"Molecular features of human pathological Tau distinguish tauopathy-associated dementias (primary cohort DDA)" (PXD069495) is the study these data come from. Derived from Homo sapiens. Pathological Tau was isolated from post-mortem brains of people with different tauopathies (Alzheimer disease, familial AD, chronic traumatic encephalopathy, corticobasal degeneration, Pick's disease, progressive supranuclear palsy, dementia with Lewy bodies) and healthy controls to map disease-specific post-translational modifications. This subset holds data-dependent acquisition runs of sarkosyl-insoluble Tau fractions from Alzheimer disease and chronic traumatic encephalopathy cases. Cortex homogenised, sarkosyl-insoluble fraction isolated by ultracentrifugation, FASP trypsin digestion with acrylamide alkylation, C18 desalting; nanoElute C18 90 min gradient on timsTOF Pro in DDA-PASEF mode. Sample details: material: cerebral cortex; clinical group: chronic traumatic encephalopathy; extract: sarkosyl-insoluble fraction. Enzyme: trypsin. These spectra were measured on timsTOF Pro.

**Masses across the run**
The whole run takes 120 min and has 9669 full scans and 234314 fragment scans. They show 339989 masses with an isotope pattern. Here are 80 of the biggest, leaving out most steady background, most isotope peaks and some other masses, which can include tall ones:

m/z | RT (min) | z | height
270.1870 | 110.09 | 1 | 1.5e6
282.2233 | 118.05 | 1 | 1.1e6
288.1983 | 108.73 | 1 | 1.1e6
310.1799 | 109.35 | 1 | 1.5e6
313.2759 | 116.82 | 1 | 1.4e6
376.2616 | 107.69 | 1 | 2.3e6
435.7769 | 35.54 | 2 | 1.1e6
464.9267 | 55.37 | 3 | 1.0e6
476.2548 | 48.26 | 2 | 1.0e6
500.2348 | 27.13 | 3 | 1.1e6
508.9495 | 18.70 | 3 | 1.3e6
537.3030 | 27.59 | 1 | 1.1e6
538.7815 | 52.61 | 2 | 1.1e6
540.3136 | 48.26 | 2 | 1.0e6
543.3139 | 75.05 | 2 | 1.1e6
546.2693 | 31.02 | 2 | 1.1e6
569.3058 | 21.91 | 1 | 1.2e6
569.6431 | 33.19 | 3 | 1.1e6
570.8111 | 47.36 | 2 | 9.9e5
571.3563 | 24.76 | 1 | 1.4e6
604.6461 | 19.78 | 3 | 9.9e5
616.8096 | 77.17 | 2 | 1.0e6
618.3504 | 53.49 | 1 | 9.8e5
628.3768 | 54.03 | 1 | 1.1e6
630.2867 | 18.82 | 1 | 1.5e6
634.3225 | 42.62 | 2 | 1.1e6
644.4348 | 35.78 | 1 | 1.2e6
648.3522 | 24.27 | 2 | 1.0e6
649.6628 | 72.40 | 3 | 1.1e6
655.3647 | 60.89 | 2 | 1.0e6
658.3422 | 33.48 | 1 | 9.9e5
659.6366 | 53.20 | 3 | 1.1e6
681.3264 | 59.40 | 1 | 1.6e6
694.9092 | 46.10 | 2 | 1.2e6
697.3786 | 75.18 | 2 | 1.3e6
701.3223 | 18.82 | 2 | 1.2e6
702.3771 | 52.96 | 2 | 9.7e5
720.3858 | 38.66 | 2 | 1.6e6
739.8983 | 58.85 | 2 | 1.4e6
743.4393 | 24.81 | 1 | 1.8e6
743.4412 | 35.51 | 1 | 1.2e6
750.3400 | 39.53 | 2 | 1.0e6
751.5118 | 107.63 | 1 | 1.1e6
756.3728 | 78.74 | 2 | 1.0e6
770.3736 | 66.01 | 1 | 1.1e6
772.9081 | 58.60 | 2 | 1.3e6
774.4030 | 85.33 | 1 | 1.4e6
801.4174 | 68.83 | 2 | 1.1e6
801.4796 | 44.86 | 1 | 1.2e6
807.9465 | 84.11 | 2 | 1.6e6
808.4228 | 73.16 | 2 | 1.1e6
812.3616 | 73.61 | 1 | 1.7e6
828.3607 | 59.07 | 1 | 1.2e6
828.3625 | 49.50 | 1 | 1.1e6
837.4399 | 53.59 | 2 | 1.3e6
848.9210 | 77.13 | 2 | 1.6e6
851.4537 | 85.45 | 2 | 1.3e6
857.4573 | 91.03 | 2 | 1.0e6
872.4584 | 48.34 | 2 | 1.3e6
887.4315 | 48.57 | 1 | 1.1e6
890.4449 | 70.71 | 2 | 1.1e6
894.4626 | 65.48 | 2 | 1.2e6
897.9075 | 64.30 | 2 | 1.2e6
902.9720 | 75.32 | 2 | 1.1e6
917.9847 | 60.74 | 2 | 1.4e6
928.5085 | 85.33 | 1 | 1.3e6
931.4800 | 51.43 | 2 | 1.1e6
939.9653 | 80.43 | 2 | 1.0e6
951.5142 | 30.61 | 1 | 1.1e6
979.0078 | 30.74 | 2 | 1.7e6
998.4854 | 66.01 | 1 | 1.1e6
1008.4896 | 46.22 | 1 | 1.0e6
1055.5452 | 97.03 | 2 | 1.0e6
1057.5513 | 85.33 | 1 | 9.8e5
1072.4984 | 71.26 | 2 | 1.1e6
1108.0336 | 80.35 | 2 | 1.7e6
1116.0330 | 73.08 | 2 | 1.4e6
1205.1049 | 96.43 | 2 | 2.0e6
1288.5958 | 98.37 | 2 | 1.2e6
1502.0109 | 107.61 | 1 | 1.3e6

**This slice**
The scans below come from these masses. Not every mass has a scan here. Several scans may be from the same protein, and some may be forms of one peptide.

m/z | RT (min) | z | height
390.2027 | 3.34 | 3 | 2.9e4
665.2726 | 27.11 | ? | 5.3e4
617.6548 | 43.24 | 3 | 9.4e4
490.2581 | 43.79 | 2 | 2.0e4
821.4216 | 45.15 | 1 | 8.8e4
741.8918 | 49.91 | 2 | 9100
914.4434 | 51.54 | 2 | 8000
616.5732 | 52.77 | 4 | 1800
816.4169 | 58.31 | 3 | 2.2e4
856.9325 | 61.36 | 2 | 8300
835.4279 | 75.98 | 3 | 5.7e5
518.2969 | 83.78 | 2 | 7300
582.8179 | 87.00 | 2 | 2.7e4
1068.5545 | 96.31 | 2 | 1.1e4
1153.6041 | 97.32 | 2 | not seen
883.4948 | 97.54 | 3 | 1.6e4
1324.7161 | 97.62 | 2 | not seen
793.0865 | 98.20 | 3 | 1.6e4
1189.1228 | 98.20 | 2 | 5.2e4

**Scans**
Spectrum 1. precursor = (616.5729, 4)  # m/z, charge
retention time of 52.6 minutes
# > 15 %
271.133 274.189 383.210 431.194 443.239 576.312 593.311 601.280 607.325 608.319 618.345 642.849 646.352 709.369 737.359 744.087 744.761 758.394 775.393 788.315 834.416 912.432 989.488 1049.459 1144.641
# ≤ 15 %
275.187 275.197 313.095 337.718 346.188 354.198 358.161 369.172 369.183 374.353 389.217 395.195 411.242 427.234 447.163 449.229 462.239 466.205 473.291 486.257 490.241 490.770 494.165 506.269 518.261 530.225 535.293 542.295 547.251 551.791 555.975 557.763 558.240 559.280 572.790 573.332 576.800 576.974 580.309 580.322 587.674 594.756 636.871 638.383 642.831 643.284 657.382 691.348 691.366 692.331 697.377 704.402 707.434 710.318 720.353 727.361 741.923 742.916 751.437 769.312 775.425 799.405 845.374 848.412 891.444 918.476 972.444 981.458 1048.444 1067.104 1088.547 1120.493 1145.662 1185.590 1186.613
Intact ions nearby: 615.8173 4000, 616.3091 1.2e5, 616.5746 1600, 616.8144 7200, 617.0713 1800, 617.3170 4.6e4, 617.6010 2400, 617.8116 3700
Peak annotations: 274.189 y2 +VR, 389.217 y3 +D, 518.261 y4 +E, 646.352 y5 +K, 775.393 y6 +E, 989.488 y8 +DV, 1088.547 y9 +V, 1185.590 y10 +P, 593.311 y10++, 642.849 y11++ +V, 741.923 y13++ +VV, 576.312 y15+++ +PM(ox), 383.210 b3 +RPE, 608.319 b6 +GPA, 737.359 b7 +E, 369.183 b7++, 834.416 b8 +P, 981.458 b9 +M(ox), 580.322 a6, 709.369 a7, 395.195 internal PAEP, 486.257 internal VEKE
Top hit: RPEGPAEPM(ox)VVVPVDVEKEDVR, 0.99
From: Protein-tyrosine kinase 2-beta (PTK2B, Q14289)

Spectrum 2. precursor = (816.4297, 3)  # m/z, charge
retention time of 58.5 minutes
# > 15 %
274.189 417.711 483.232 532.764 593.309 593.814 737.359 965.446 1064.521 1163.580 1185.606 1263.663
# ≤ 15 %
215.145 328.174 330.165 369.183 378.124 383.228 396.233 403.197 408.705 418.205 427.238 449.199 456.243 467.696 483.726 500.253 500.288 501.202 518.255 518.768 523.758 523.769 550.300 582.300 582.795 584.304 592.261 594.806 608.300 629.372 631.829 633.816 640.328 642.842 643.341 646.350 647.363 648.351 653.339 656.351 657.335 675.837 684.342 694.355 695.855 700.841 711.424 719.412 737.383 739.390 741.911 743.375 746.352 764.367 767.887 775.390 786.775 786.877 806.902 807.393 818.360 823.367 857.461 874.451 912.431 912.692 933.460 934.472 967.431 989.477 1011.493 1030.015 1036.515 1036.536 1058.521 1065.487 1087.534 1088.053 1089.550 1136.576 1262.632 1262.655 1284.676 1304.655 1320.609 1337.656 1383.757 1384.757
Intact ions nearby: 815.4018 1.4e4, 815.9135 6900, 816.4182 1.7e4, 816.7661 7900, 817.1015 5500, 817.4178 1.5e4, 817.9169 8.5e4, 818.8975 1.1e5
Against scan 1, this peptide measures about 16.00 Da lighter. The peaks in common include that scan's y4, y5, y6, y8, y10, y10++, y11++ and y13++. Shifted by that mass: scan 1's b9 to 965.446.
Peak annotations: 274.189 y2 +VR, 518.255 y4 +ED, 646.350 y5 +K, 775.390 y6 +E, 874.451 y7 +V, 989.477 y8 +D, 1185.606 y10 +PV, 593.309 y10++, 1284.676 y11 +V, 642.842 y11++, 1383.757 y12 +V, 741.911 y13++ +V, 737.359 b7, 369.183 b7++, 417.711 b8++ +P, 965.446 b9 +M, 483.232 b9++, 1064.521 b10 +V, 532.764 b10++, 1163.580 b11 +V, 582.300 b11++, 1262.655 b12 +V, 631.829 b12++, 1030.015 b19++, 1087.534 b20++ +D, 500.253 y4-H2O, 584.304 y10-H2O++, 408.705 b8-H2O++, 523.758 b10-H2O++, 1036.515 a10, 427.238 internal PMVV, 593.814 y10++ isotope, 1384.757 y12 isotope
Top hit: RPEGPAEPMVVVPVDVEKEDVR, 0.99
From: Protein-tyrosine kinase 2-beta (PTK2B, Q14289)

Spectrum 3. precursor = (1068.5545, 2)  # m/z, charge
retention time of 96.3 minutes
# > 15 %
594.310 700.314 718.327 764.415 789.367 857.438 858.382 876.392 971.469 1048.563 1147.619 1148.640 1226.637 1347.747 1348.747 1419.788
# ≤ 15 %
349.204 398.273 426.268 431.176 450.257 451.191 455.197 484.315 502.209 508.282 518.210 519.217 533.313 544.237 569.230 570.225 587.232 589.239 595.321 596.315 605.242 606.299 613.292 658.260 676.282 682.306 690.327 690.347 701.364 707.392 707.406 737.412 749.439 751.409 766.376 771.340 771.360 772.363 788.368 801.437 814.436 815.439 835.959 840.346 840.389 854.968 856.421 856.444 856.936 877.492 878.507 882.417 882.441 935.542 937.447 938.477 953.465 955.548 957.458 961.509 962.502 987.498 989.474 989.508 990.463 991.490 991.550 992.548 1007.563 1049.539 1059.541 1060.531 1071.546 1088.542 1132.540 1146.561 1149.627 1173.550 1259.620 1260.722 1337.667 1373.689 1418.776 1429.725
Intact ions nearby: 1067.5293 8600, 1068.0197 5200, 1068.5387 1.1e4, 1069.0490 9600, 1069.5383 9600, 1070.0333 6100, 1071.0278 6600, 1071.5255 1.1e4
Peak annotations: 349.204 y3 +TTK, 450.257 y4 +T, 594.310 y6 +SG, 707.392 y7 +I, 764.415 y8 +G, 877.492 y9 +L, 991.550 y10 +N, 1048.563 y11 +G, 1147.619 y12 +V, 1260.722 y13 +L, 1347.747 y14 +S, 1418.776 y15 +A, 431.176 b4, 518.210 b5 +S, 605.242 b6 +S, 718.327 b7 +L, 789.367 b8 +A, 876.392 b9 +S, 989.474 b10 +L, 1088.542 b11 +V, 1259.620 b13 +GN, 1429.725 b15 +LG, 801.437 y17-NH3++, 587.232 b6-H2O, 700.314 b7-H2O, 771.360 b8-H2O, 858.382 b9-H2O, 971.469 b10-H2O, 690.327 a7, 1059.541 precursor-H2O++, 1348.747 y14 isotope
Top hit: SDLDSSLASLVGNLGISGTTTK, 0.99
From: Clathrin coat assembly protein AP180 (SNAP91, O60641)

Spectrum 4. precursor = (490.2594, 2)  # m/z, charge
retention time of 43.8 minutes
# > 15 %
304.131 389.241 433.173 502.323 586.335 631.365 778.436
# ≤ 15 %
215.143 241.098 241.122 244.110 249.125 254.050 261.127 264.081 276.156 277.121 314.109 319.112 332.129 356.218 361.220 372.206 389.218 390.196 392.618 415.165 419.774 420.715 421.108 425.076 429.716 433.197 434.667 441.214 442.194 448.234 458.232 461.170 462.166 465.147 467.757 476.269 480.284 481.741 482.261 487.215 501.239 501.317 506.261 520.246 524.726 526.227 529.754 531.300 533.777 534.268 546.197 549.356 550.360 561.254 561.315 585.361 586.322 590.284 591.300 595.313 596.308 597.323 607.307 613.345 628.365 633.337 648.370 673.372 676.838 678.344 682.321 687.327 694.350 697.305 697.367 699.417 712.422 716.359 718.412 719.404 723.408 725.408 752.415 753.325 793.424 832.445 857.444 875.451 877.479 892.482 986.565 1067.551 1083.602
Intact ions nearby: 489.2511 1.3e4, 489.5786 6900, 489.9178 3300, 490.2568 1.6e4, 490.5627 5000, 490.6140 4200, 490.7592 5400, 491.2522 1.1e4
Peak annotations: 276.156 y2 +EK, 389.241 y3 +L, 502.323 y4 +L, 631.365 y5 +E, 778.436 y6 +F, 892.482 y7 +N, 875.451 y7-NH3, 332.129 b3-NH3, 461.170 b4-NH3, 481.741 precursor-NH3++, 356.218 internal ELL
Top hit: SNFELLEK, 0.95
From: Protein-tyrosine kinase 2-beta (PTK2B, Q14289)

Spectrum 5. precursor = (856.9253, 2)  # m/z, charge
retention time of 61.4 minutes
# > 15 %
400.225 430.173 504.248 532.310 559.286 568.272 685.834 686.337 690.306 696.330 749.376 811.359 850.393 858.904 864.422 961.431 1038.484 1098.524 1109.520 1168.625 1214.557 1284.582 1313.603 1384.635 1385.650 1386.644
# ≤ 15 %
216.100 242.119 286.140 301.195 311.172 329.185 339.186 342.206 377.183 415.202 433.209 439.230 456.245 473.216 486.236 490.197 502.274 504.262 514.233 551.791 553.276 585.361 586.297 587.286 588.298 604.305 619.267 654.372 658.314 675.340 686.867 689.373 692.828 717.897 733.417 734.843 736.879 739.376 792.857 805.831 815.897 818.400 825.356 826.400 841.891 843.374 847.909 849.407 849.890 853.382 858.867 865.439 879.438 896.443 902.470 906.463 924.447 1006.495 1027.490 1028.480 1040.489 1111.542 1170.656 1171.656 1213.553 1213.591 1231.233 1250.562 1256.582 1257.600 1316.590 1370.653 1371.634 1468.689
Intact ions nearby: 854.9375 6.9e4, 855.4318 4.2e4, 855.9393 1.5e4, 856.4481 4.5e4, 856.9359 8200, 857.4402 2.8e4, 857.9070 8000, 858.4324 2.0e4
Peak annotations: 439.230 y3 +TYR, 568.272 y4 +E, 696.330 y5 +Q, 811.359 y6 +D, 924.447 y7 +I, 1038.484 y8 +N, 1109.520 y9 +A, 1256.582 y10 +F, 1313.603 y11 +G, 1384.635 y12 +A, 692.828 y12++, 749.376 y13++ +L, 216.100 b2 +NT, 329.185 b3 +L, 400.225 b4 +A, 604.305 b6 +GF, 675.340 b7 +A, 902.470 b9 +NI, 311.172 b3-H2O, 586.297 b6-H2O, 587.286 b6-NH3, 658.314 b7-NH3, 847.909 precursor-H2O++, 1385.650 y12 isotope, 1386.644 y12 2nd isotope
Top hit: NTLAGFANIDQETYR, 0.99
From: Protein-tyrosine kinase 2-beta (PTK2B, Q14289)

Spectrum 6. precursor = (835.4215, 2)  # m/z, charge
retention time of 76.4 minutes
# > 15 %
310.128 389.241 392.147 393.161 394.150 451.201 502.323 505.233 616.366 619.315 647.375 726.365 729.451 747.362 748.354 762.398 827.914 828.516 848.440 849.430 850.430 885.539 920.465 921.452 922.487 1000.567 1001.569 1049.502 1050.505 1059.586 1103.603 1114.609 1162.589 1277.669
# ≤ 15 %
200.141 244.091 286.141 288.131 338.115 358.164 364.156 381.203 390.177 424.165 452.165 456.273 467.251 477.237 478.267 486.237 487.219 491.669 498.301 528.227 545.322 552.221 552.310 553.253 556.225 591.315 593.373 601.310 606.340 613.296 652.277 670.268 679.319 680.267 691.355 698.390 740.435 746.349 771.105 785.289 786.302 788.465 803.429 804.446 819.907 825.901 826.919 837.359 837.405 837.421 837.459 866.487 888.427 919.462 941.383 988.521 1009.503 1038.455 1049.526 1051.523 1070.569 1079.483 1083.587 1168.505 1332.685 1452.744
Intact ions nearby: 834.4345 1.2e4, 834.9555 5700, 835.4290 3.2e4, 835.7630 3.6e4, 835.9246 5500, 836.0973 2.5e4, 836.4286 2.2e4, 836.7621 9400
Peak annotations: 389.241 y3 +LEK, 502.323 y4 +L, 616.366 y5 +N, 729.451 y6 +I, 828.516 y7 +V, 885.539 y8 +G, 1000.567 y9 +D, 1114.609 y10 +N, 1277.669 y11 +Y, 726.365 y12++ +C(pam), 393.161 b3 +FAC(pam), 556.225 b4 +Y, 670.268 b5 +N, 785.289 b6 +D, 941.383 b8 +GV, 1168.505 b10 +IN, 528.227 a4, 1001.569 y9 isotope
Top hit: FAC(pam)YNDGVINLLEK, 0.99
From: Clathrin coat assembly protein AP180 (SNAP91, O60641)

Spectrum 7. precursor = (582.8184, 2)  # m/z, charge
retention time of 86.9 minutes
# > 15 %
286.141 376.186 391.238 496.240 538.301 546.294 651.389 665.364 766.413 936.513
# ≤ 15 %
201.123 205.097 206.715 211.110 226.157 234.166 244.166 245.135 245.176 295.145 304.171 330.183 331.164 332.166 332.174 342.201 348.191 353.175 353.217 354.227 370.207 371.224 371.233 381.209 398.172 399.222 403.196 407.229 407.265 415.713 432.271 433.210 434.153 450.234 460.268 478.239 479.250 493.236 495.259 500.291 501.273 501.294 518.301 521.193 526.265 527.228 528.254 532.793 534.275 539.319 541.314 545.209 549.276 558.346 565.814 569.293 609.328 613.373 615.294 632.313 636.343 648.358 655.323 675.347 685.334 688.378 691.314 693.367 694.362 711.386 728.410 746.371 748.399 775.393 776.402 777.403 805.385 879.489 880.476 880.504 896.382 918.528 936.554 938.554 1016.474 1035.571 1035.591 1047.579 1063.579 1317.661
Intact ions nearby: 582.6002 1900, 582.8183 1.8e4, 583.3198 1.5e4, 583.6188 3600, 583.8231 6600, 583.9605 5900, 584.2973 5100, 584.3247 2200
Peak annotations: 244.166 y2 +PK, 391.238 y3 +F, 538.301 y4 +F, 651.389 y5 +L, 766.413 y6 +D, 879.489 y7 +L, 936.513 y8 +G, 1035.591 y9 +V, 518.301 y9++, 286.141 b3 +EVG, 399.222 b4 +L, 226.157 y2-H2O, 748.399 y6-H2O, 211.110 b2-H2O, 381.209 b4-H2O, 496.240 b5-H2O, 609.328 b6-H2O, 201.123 a2, 295.145 internal FF, 342.201 internal LDL, 376.186 internal DLF
Top hit: EVGLDLFFPK, 0.99
From: Protein-tyrosine kinase 2-beta (PTK2B, Q14289)

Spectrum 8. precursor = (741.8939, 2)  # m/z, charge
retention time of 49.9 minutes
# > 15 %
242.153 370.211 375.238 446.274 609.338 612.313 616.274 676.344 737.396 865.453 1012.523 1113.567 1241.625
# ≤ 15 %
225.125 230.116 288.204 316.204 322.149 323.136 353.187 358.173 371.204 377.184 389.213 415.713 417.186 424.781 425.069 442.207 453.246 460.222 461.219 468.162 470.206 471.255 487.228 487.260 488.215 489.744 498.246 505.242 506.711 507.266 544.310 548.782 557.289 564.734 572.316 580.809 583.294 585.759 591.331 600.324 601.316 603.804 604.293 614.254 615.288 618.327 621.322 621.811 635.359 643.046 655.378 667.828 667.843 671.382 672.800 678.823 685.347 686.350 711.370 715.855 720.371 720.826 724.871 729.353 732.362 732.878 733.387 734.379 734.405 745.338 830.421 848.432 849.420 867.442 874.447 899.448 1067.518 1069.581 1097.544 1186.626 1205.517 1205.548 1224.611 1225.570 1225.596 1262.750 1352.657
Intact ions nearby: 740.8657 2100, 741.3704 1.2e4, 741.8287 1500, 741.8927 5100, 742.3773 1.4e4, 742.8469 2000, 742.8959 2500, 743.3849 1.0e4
Peak annotations: 288.204 y2 +LR, 375.238 y3 +S, 446.274 y4 +A, 609.338 y5 +Y, 737.396 y6 +Q, 865.453 y7 +Q, 1012.523 y8 +F, 1113.567 y9 +T, 557.289 y9++, 1241.625 y10 +Q, 621.322 y10++, 685.347 y11++ +Q, 242.153 b2 +IQ, 370.211 b3 +Q, 471.255 b4 +T, 618.327 b5 +F, 874.447 b7 +QQ, 591.331 y5-H2O, 720.371 y6-NH3, 848.432 y7-NH3, 498.246 y8-NH3++, 548.782 y9-NH3++, 1224.611 y10-NH3, 612.313 y10-H2O++, 1352.657 y11-NH3, 676.344 y11-H2O++, 225.125 b2-NH3, 353.187 b3-NH3, 453.246 b4-H2O, 600.324 b5-H2O, 729.353 b6-NH3, 732.878 precursor-H2O++, 733.387 precursor-NH3++, 230.116 internal QT, 358.173 internal QQT, 377.184 internal QTF, 505.242 internal QQTF
Top hit: IQQTFQQYASLR, 0.99
From: Protein-tyrosine kinase 2-beta (PTK2B, Q14289)

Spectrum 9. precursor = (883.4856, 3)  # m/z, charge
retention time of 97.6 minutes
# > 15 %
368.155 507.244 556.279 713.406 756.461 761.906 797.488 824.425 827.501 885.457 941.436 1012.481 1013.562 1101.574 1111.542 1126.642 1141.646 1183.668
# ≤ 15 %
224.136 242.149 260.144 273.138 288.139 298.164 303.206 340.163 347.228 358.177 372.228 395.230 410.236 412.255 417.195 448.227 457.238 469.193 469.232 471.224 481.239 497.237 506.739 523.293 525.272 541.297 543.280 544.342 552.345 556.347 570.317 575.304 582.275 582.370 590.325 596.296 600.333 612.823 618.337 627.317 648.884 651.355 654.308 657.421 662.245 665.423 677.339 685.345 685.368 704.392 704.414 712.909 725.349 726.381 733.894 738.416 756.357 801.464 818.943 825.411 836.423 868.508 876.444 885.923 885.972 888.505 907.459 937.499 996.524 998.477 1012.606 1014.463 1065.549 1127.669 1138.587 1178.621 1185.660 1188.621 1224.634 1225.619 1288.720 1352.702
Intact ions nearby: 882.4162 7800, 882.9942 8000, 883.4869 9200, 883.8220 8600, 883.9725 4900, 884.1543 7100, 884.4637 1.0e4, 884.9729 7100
Peak annotations: 347.228 y3 +SIK, 756.461 y7, 827.501 y8 +A, 1013.562 y10 +EG, 1126.642 y11 +I, 1183.668 y12 +G, 648.884 y13++ +L, 712.909 y14++ +Q, 288.139 b2 +C(pam)L, 627.317 b5 +PLE, 756.357 b6 +E, 941.436 b8 +GQ, 1012.481 b9 +A, 1111.542 b10 +V, 1224.634 b11 +L, 1352.702 b12 +Q, 996.524 y10-NH3, 704.392 y14-NH3++, 260.144 a2, 412.255 internal QAVL, 469.232 internal PLEE, 654.308 internal PLEEGQ
Top hit: C(pam)LPLEEGQAVLQLGIEGAPQALSIK, 0.99
From: Protein-tyrosine kinase 2-beta (PTK2B, Q14289)

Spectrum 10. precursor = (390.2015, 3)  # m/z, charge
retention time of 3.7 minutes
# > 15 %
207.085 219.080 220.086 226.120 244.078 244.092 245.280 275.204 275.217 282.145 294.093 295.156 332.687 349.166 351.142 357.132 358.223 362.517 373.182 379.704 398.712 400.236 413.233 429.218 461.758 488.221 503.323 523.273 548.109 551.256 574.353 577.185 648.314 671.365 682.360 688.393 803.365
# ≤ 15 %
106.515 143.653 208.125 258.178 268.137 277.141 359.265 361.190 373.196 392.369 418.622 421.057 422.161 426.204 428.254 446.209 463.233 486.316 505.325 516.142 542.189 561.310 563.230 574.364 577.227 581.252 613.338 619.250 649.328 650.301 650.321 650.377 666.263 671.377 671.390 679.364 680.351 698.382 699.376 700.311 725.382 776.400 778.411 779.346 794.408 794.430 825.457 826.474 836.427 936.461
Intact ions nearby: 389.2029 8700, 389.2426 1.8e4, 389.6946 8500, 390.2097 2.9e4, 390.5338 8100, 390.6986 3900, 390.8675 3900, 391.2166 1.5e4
Peak annotations: 275.204 y2 +KK, 503.323 y4 +LD, 574.353 y5 +A, 688.393 y6 +N, 825.457 y7 +H, 413.233 y7++, 461.758 y8++ +P, 666.263 b6, 779.346 b7 +L, 258.178 y2-NH3, 671.377 y6-NH3, 577.227 b5-H2O, 219.080 a2
Top hit: DMPHNALDKK, 0.99
From: Protein-tyrosine kinase 2-beta (PTK2B, Q14289)

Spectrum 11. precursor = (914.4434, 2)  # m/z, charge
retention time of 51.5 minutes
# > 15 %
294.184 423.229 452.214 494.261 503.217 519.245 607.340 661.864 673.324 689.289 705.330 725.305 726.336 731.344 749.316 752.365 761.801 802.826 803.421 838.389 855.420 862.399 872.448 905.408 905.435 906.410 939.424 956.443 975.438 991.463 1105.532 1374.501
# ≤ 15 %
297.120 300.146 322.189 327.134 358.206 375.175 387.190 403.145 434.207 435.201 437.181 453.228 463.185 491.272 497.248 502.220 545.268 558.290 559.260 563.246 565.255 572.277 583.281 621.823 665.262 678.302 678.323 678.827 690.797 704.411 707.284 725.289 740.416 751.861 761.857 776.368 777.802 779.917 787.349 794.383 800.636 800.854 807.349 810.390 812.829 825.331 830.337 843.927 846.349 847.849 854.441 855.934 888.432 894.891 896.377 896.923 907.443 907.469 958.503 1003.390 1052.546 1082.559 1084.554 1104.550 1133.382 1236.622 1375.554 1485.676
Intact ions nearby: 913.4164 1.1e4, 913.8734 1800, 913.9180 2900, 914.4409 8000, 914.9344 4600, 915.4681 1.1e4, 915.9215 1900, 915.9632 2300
Peak annotations: 294.184 y2 +FK, 423.229 y3 +E, 494.261 y4 +A, 607.340 y5 +L, 956.443 y8 +PTC(triox), 1084.554 y9 +K, 1485.676 y13, 558.290 b5, 673.324 b6 +D, 872.448 b8 +AK, 939.424 y8-NH3, 726.336 b7-H2O, 854.441 b8-H2O, 855.420 b8-NH3, 1052.546 b10-H2O, 905.435 precursor-H2O++, 463.185 internal PTC(triox)L
Top hit: QLTSQDAKPTC(triox)LAEFK, 0.90
From: Protein-tyrosine kinase 2-beta (PTK2B, Q14289)

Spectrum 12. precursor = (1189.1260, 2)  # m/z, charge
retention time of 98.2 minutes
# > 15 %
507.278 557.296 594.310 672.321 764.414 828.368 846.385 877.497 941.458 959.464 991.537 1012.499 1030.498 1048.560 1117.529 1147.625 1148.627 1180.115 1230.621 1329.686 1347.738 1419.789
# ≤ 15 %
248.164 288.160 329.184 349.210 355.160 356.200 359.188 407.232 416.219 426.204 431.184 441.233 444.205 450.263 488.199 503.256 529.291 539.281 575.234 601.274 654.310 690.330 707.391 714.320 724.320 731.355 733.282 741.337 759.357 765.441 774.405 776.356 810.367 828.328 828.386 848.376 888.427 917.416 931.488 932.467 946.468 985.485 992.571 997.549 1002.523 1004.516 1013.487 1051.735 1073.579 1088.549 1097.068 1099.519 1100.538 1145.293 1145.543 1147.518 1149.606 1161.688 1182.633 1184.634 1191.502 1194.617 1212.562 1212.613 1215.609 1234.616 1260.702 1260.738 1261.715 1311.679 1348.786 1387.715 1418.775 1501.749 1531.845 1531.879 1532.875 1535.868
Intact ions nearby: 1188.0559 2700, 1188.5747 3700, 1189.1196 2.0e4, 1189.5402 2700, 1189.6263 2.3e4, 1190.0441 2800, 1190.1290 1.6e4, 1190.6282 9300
Against scan 3, the neutral mass is about 241.14 Da heavier. Shared peaks include that scan's y8, y9, y10, y11, y12, y13, y14 and y15. Shifted by that mass: scan 3's b4 to 672.321 (b7 here), b5 to 759.357 (b8 here), b6 to 846.385 (b9 here), b7 to 959.464 (b10 here), b8 to 1030.498 (b11 here).
Peak annotations: 248.164 y2 +TK, 349.210 y3 +T, 450.263 y4 +T, 507.278 y5 +G, 594.310 y6 +S, 707.391 y7 +I, 764.414 y8 +G, 877.497 y9 +L, 991.537 y10 +N, 1048.560 y11 +G, 1147.625 y12 +V, 1260.702 y13 +L, 1347.738 y14 +S, 1418.775 y15 +A, 1531.879 y16 +L, 1097.068 y23++, 329.184 b4, 444.205 b5 +D, 557.296 b6 +L, 672.321 b7 +D, 759.357 b8 +S, 846.385 b9 +S, 959.464 b10 +L, 1030.498 b11 +A, 1117.529 b12 +S, 1230.621 b13 +L, 1329.686 b14 +V, 1088.549 y23-NH3++, 426.204 b5-H2O, 539.281 b6-H2O, 654.310 b7-H2O, 741.337 b8-H2O, 828.368 b9-H2O, 941.458 b10-H2O, 1012.499 b11-H2O, 1099.519 b12-H2O, 1212.613 b13-H2O, 1311.679 b14-H2O, 731.355 a8, 1180.115 precursor-H2O++, 1261.715 y13 isotope, 1419.789 y15 isotope
Top hit: ALGSDLDSSLASLVGNLGISGTTTK, 0.99
From: Clathrin coat assembly protein AP180 (SNAP91, O60641)

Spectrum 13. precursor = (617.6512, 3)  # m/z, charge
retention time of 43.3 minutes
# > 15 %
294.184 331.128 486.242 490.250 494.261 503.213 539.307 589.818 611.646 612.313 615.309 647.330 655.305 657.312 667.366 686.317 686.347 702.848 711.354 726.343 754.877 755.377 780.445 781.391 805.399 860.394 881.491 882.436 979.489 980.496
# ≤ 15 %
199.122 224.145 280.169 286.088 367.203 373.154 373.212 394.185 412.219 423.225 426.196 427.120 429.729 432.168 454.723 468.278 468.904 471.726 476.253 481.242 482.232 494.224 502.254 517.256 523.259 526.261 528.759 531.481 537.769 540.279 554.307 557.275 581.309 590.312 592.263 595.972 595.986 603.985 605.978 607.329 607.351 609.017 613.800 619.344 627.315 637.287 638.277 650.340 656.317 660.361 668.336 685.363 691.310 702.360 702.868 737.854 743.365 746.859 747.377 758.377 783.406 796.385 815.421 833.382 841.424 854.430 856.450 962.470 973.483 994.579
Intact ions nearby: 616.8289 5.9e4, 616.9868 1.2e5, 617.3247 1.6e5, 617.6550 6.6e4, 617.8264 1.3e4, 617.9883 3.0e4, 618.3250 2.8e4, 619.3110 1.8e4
Compared with scan 11, this peptide measures about 23.06 Da heavier. The peaks in common include that scan's y2, y3, y4 and y5. Shifted by that mass: that scan's y8 to 979.489.
Peak annotations: 294.184 y2 +FK, 423.225 y3 +E, 494.261 y4 +A, 607.351 y5 +L, 781.391 y6 +C(pam), 882.436 y7 +T, 979.489 y8 +P, 490.250 y8++, 554.307 y9++ +K, 589.818 y10++ +A, 647.330 y11++ +D, 711.354 y12++ +Q, 754.877 y13++ +S, 805.399 y14++ +T, 476.253 y4-H2O, 590.312 y5-NH3, 962.470 y8-NH3, 481.242 y8-H2O++, 581.309 y10-NH3++, 702.360 y12-H2O++, 702.848 y12-NH3++, 796.385 y14-H2O++, 412.219 b4-H2O, 540.279 b5-H2O, 655.305 b6-H2O, 726.343 b7-H2O, 854.430 b8-H2O, 613.800 b11-H2O++, 611.646 precursor-H2O+++, 331.128 internal SQD, 373.154 internal PTC(pam), 486.242 internal PTC(pam)L, 557.275 internal PTC(pam)LA, 686.317 internal PTC(pam)LAE, 702.868 y12-H2O++ isotope, 755.377 y13++ isotope, 980.496 y8 isotope
Top hit: QLTSQDAKPTC(pam)LAEFK, 0.99
From: Protein-tyrosine kinase 2-beta (PTK2B, Q14289)

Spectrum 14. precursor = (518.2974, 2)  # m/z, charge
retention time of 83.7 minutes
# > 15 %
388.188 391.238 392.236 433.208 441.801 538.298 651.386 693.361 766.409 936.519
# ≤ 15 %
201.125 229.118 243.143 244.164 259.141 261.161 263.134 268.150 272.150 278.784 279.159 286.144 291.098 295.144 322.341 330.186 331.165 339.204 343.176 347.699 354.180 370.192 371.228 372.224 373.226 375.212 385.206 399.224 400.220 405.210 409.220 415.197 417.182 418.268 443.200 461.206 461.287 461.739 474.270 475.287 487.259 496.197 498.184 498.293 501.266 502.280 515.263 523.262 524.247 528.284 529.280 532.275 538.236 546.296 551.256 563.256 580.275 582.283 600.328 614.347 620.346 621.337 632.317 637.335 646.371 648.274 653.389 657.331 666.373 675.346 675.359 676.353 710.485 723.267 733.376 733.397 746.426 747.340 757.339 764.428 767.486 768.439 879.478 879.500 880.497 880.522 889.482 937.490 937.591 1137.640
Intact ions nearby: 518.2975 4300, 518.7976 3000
Against scan 7, this peptide measures about 129.04 Da lighter. The peaks in common include that scan's y2, y3, y4, y5, y6, y7 and y8.
Peak annotations: 244.164 y2 +PK, 391.238 y3 +F, 538.298 y4 +F, 651.386 y5 +L, 766.409 y6 +D, 879.500 y7 +L, 936.519 y8 +G, 385.206 b4, 498.293 b5 +L, 889.482 b8 +FFP, 373.226 y3-H2O, 399.224 internal GLDL, 880.497 y7 isotope
Top hit: VGLDLFFPK, 0.99
From: Protein-tyrosine kinase 2-beta (PTK2B, Q14289)

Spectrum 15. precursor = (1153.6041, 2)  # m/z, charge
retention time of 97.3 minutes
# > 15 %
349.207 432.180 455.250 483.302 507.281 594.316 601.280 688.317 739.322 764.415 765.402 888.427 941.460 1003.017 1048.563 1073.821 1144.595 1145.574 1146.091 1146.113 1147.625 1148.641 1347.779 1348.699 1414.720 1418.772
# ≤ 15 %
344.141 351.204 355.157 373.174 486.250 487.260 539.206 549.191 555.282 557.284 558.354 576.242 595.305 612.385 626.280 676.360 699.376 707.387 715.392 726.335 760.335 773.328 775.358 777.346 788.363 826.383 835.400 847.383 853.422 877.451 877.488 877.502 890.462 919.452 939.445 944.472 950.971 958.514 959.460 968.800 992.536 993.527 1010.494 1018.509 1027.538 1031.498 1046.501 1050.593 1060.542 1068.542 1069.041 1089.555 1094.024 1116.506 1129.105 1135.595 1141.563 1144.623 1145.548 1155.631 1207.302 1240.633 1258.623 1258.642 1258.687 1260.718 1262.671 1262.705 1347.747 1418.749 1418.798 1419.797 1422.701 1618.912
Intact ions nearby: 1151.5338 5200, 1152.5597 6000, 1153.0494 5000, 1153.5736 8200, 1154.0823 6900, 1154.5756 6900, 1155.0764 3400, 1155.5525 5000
Relative to scan 12, this peptide measures about 71.04 Da lighter. Recurring here: scan 12's y7, y8, y9, y11, y12, y13, y14 and y15. Moved by the same mass: that scan's b6 to 486.250 (b5 here), b7 to 601.280 (b6 here), b8 to 688.317 (b7 here), b9 to 775.358 (b8 here), b10 to 888.427 (b9 here).
Peak annotations: 349.207 y3 +TTK, 507.281 y5 +GT, 594.316 y6 +S, 707.387 y7 +I, 764.415 y8 +G, 877.502 y9 +L, 1048.563 y11 +GN, 1147.625 y12 +V, 1260.718 y13 +L, 1347.747 y14 +S, 1418.772 y15 +A, 1618.912 y17 +SL, 1068.542 y22++, 373.174 b4, 486.250 b5 +L, 601.280 b6 +D, 688.317 b7 +S, 775.358 b8 +S, 888.427 b9 +L, 959.460 b10 +A, 1046.501 b11 +S, 1258.642 b13 +LV, 958.514 y20-H2O++, 355.157 b4-H2O, 941.460 b10-H2O, 1141.563 b12-H2O, 1240.633 b13-H2O, 1018.509 a11, 1144.595 precursor-H2O++, 1069.041 y22++ isotope
Top hit: LGSDLDSSLASLVGNLGISGTTTK, 0.99
From: Clathrin coat assembly protein AP180 (SNAP91, O60641)

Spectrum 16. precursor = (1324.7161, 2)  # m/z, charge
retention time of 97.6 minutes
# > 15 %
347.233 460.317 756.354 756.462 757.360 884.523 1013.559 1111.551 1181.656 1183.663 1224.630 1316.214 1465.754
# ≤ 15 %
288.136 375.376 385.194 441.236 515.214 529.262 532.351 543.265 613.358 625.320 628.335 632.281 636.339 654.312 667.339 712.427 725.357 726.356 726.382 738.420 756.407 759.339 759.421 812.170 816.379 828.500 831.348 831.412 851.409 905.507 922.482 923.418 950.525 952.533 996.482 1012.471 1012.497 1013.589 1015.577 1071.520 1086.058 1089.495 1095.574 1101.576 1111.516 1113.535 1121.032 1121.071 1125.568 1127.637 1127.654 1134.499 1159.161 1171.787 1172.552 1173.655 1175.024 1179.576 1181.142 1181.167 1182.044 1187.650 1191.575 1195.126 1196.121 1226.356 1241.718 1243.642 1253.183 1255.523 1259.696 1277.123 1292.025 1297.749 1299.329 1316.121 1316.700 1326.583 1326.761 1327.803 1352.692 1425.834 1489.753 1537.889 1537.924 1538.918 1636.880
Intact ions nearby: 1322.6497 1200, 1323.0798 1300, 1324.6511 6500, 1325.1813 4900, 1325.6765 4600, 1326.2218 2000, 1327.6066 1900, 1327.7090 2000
Same neutral mass as scan 9, in a different charge state and at about the same time. The peaks in common include that scan's b9, b10, b11, b12, y3, y7, y10 and y12.
Peak annotations: 347.233 y3 +SIK, 460.317 y4 +L, 756.462 y7 +PQA, 884.523 y9 +GA, 1013.559 y10 +E, 1183.663 y12 +GI, 1537.889 y15 +LQL, 1181.167 y23++, 288.136 b2 +C(pam)L, 385.194 b3 +P, 756.354 b6 +LEE, 1012.471 b9 +GQA, 1111.551 b10 +V, 1224.630 b11 +L, 1352.692 b12 +Q, 1465.754 b13 +L, 923.418 b8-H2O, 1316.214 precursor-NH3++, 654.312 internal PLEEGQ
Top hit: C(pam)LPLEEGQAVLQLGIEGAPQALSIK, 0.99
From: Protein-tyrosine kinase 2-beta (PTK2B, Q14289)

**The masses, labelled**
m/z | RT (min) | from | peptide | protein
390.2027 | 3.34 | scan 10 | DMPHNALDKK | PTK2B
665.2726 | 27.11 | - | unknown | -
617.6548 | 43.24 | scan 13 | QLTSQDAKPTC(pam)LAEFK | PTK2B
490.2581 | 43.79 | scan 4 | SNFELLEK | PTK2B
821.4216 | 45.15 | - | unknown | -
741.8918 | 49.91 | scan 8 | IQQTFQQYASLR | PTK2B
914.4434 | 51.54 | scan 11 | QLTSQDAKPTC(triox)LAEFK | PTK2B
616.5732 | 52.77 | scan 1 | RPEGPAEPM(ox)VVVPVDVEKEDVR | PTK2B
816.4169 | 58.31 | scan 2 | RPEGPAEPMVVVPVDVEKEDVR | PTK2B
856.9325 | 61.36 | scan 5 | NTLAGFANIDQETYR | PTK2B
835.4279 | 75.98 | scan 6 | FAC(pam)YNDGVINLLEK | SNAP91
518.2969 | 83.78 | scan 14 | VGLDLFFPK | PTK2B
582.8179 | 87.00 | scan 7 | EVGLDLFFPK | PTK2B
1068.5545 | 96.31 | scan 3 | SDLDSSLASLVGNLGISGTTTK | SNAP91
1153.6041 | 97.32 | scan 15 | LGSDLDSSLASLVGNLGISGTTTK | SNAP91
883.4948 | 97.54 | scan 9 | C(pam)LPLEEGQAVLQLGIEGAPQALSIK | PTK2B
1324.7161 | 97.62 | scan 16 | C(pam)LPLEEGQAVLQLGIEGAPQALSIK | PTK2B
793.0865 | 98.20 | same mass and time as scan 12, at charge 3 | ALGSDLDSSLASLVGNLGISGTTTK | SNAP91
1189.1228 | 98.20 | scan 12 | ALGSDLDSSLASLVGNLGISGTTTK | SNAP91

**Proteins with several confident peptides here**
- Scans 1, 2, 4, 5, 7, 8, 9, 10, 11, 13, 14 and 16: 9 peptides of Protein-tyrosine kinase 2-beta (PTK2B, Q14289). These scans cover residues 18-39, 189-216, 231-242, 252-266, 288-303 and 310-334 of its 1009 residues.
- Scans 3, 6, 12 and 15: 4 peptides of Clathrin coat assembly protein AP180 (SNAP91, O60641). These scans cover residues 208-221 and 752-776 of its 907 residues.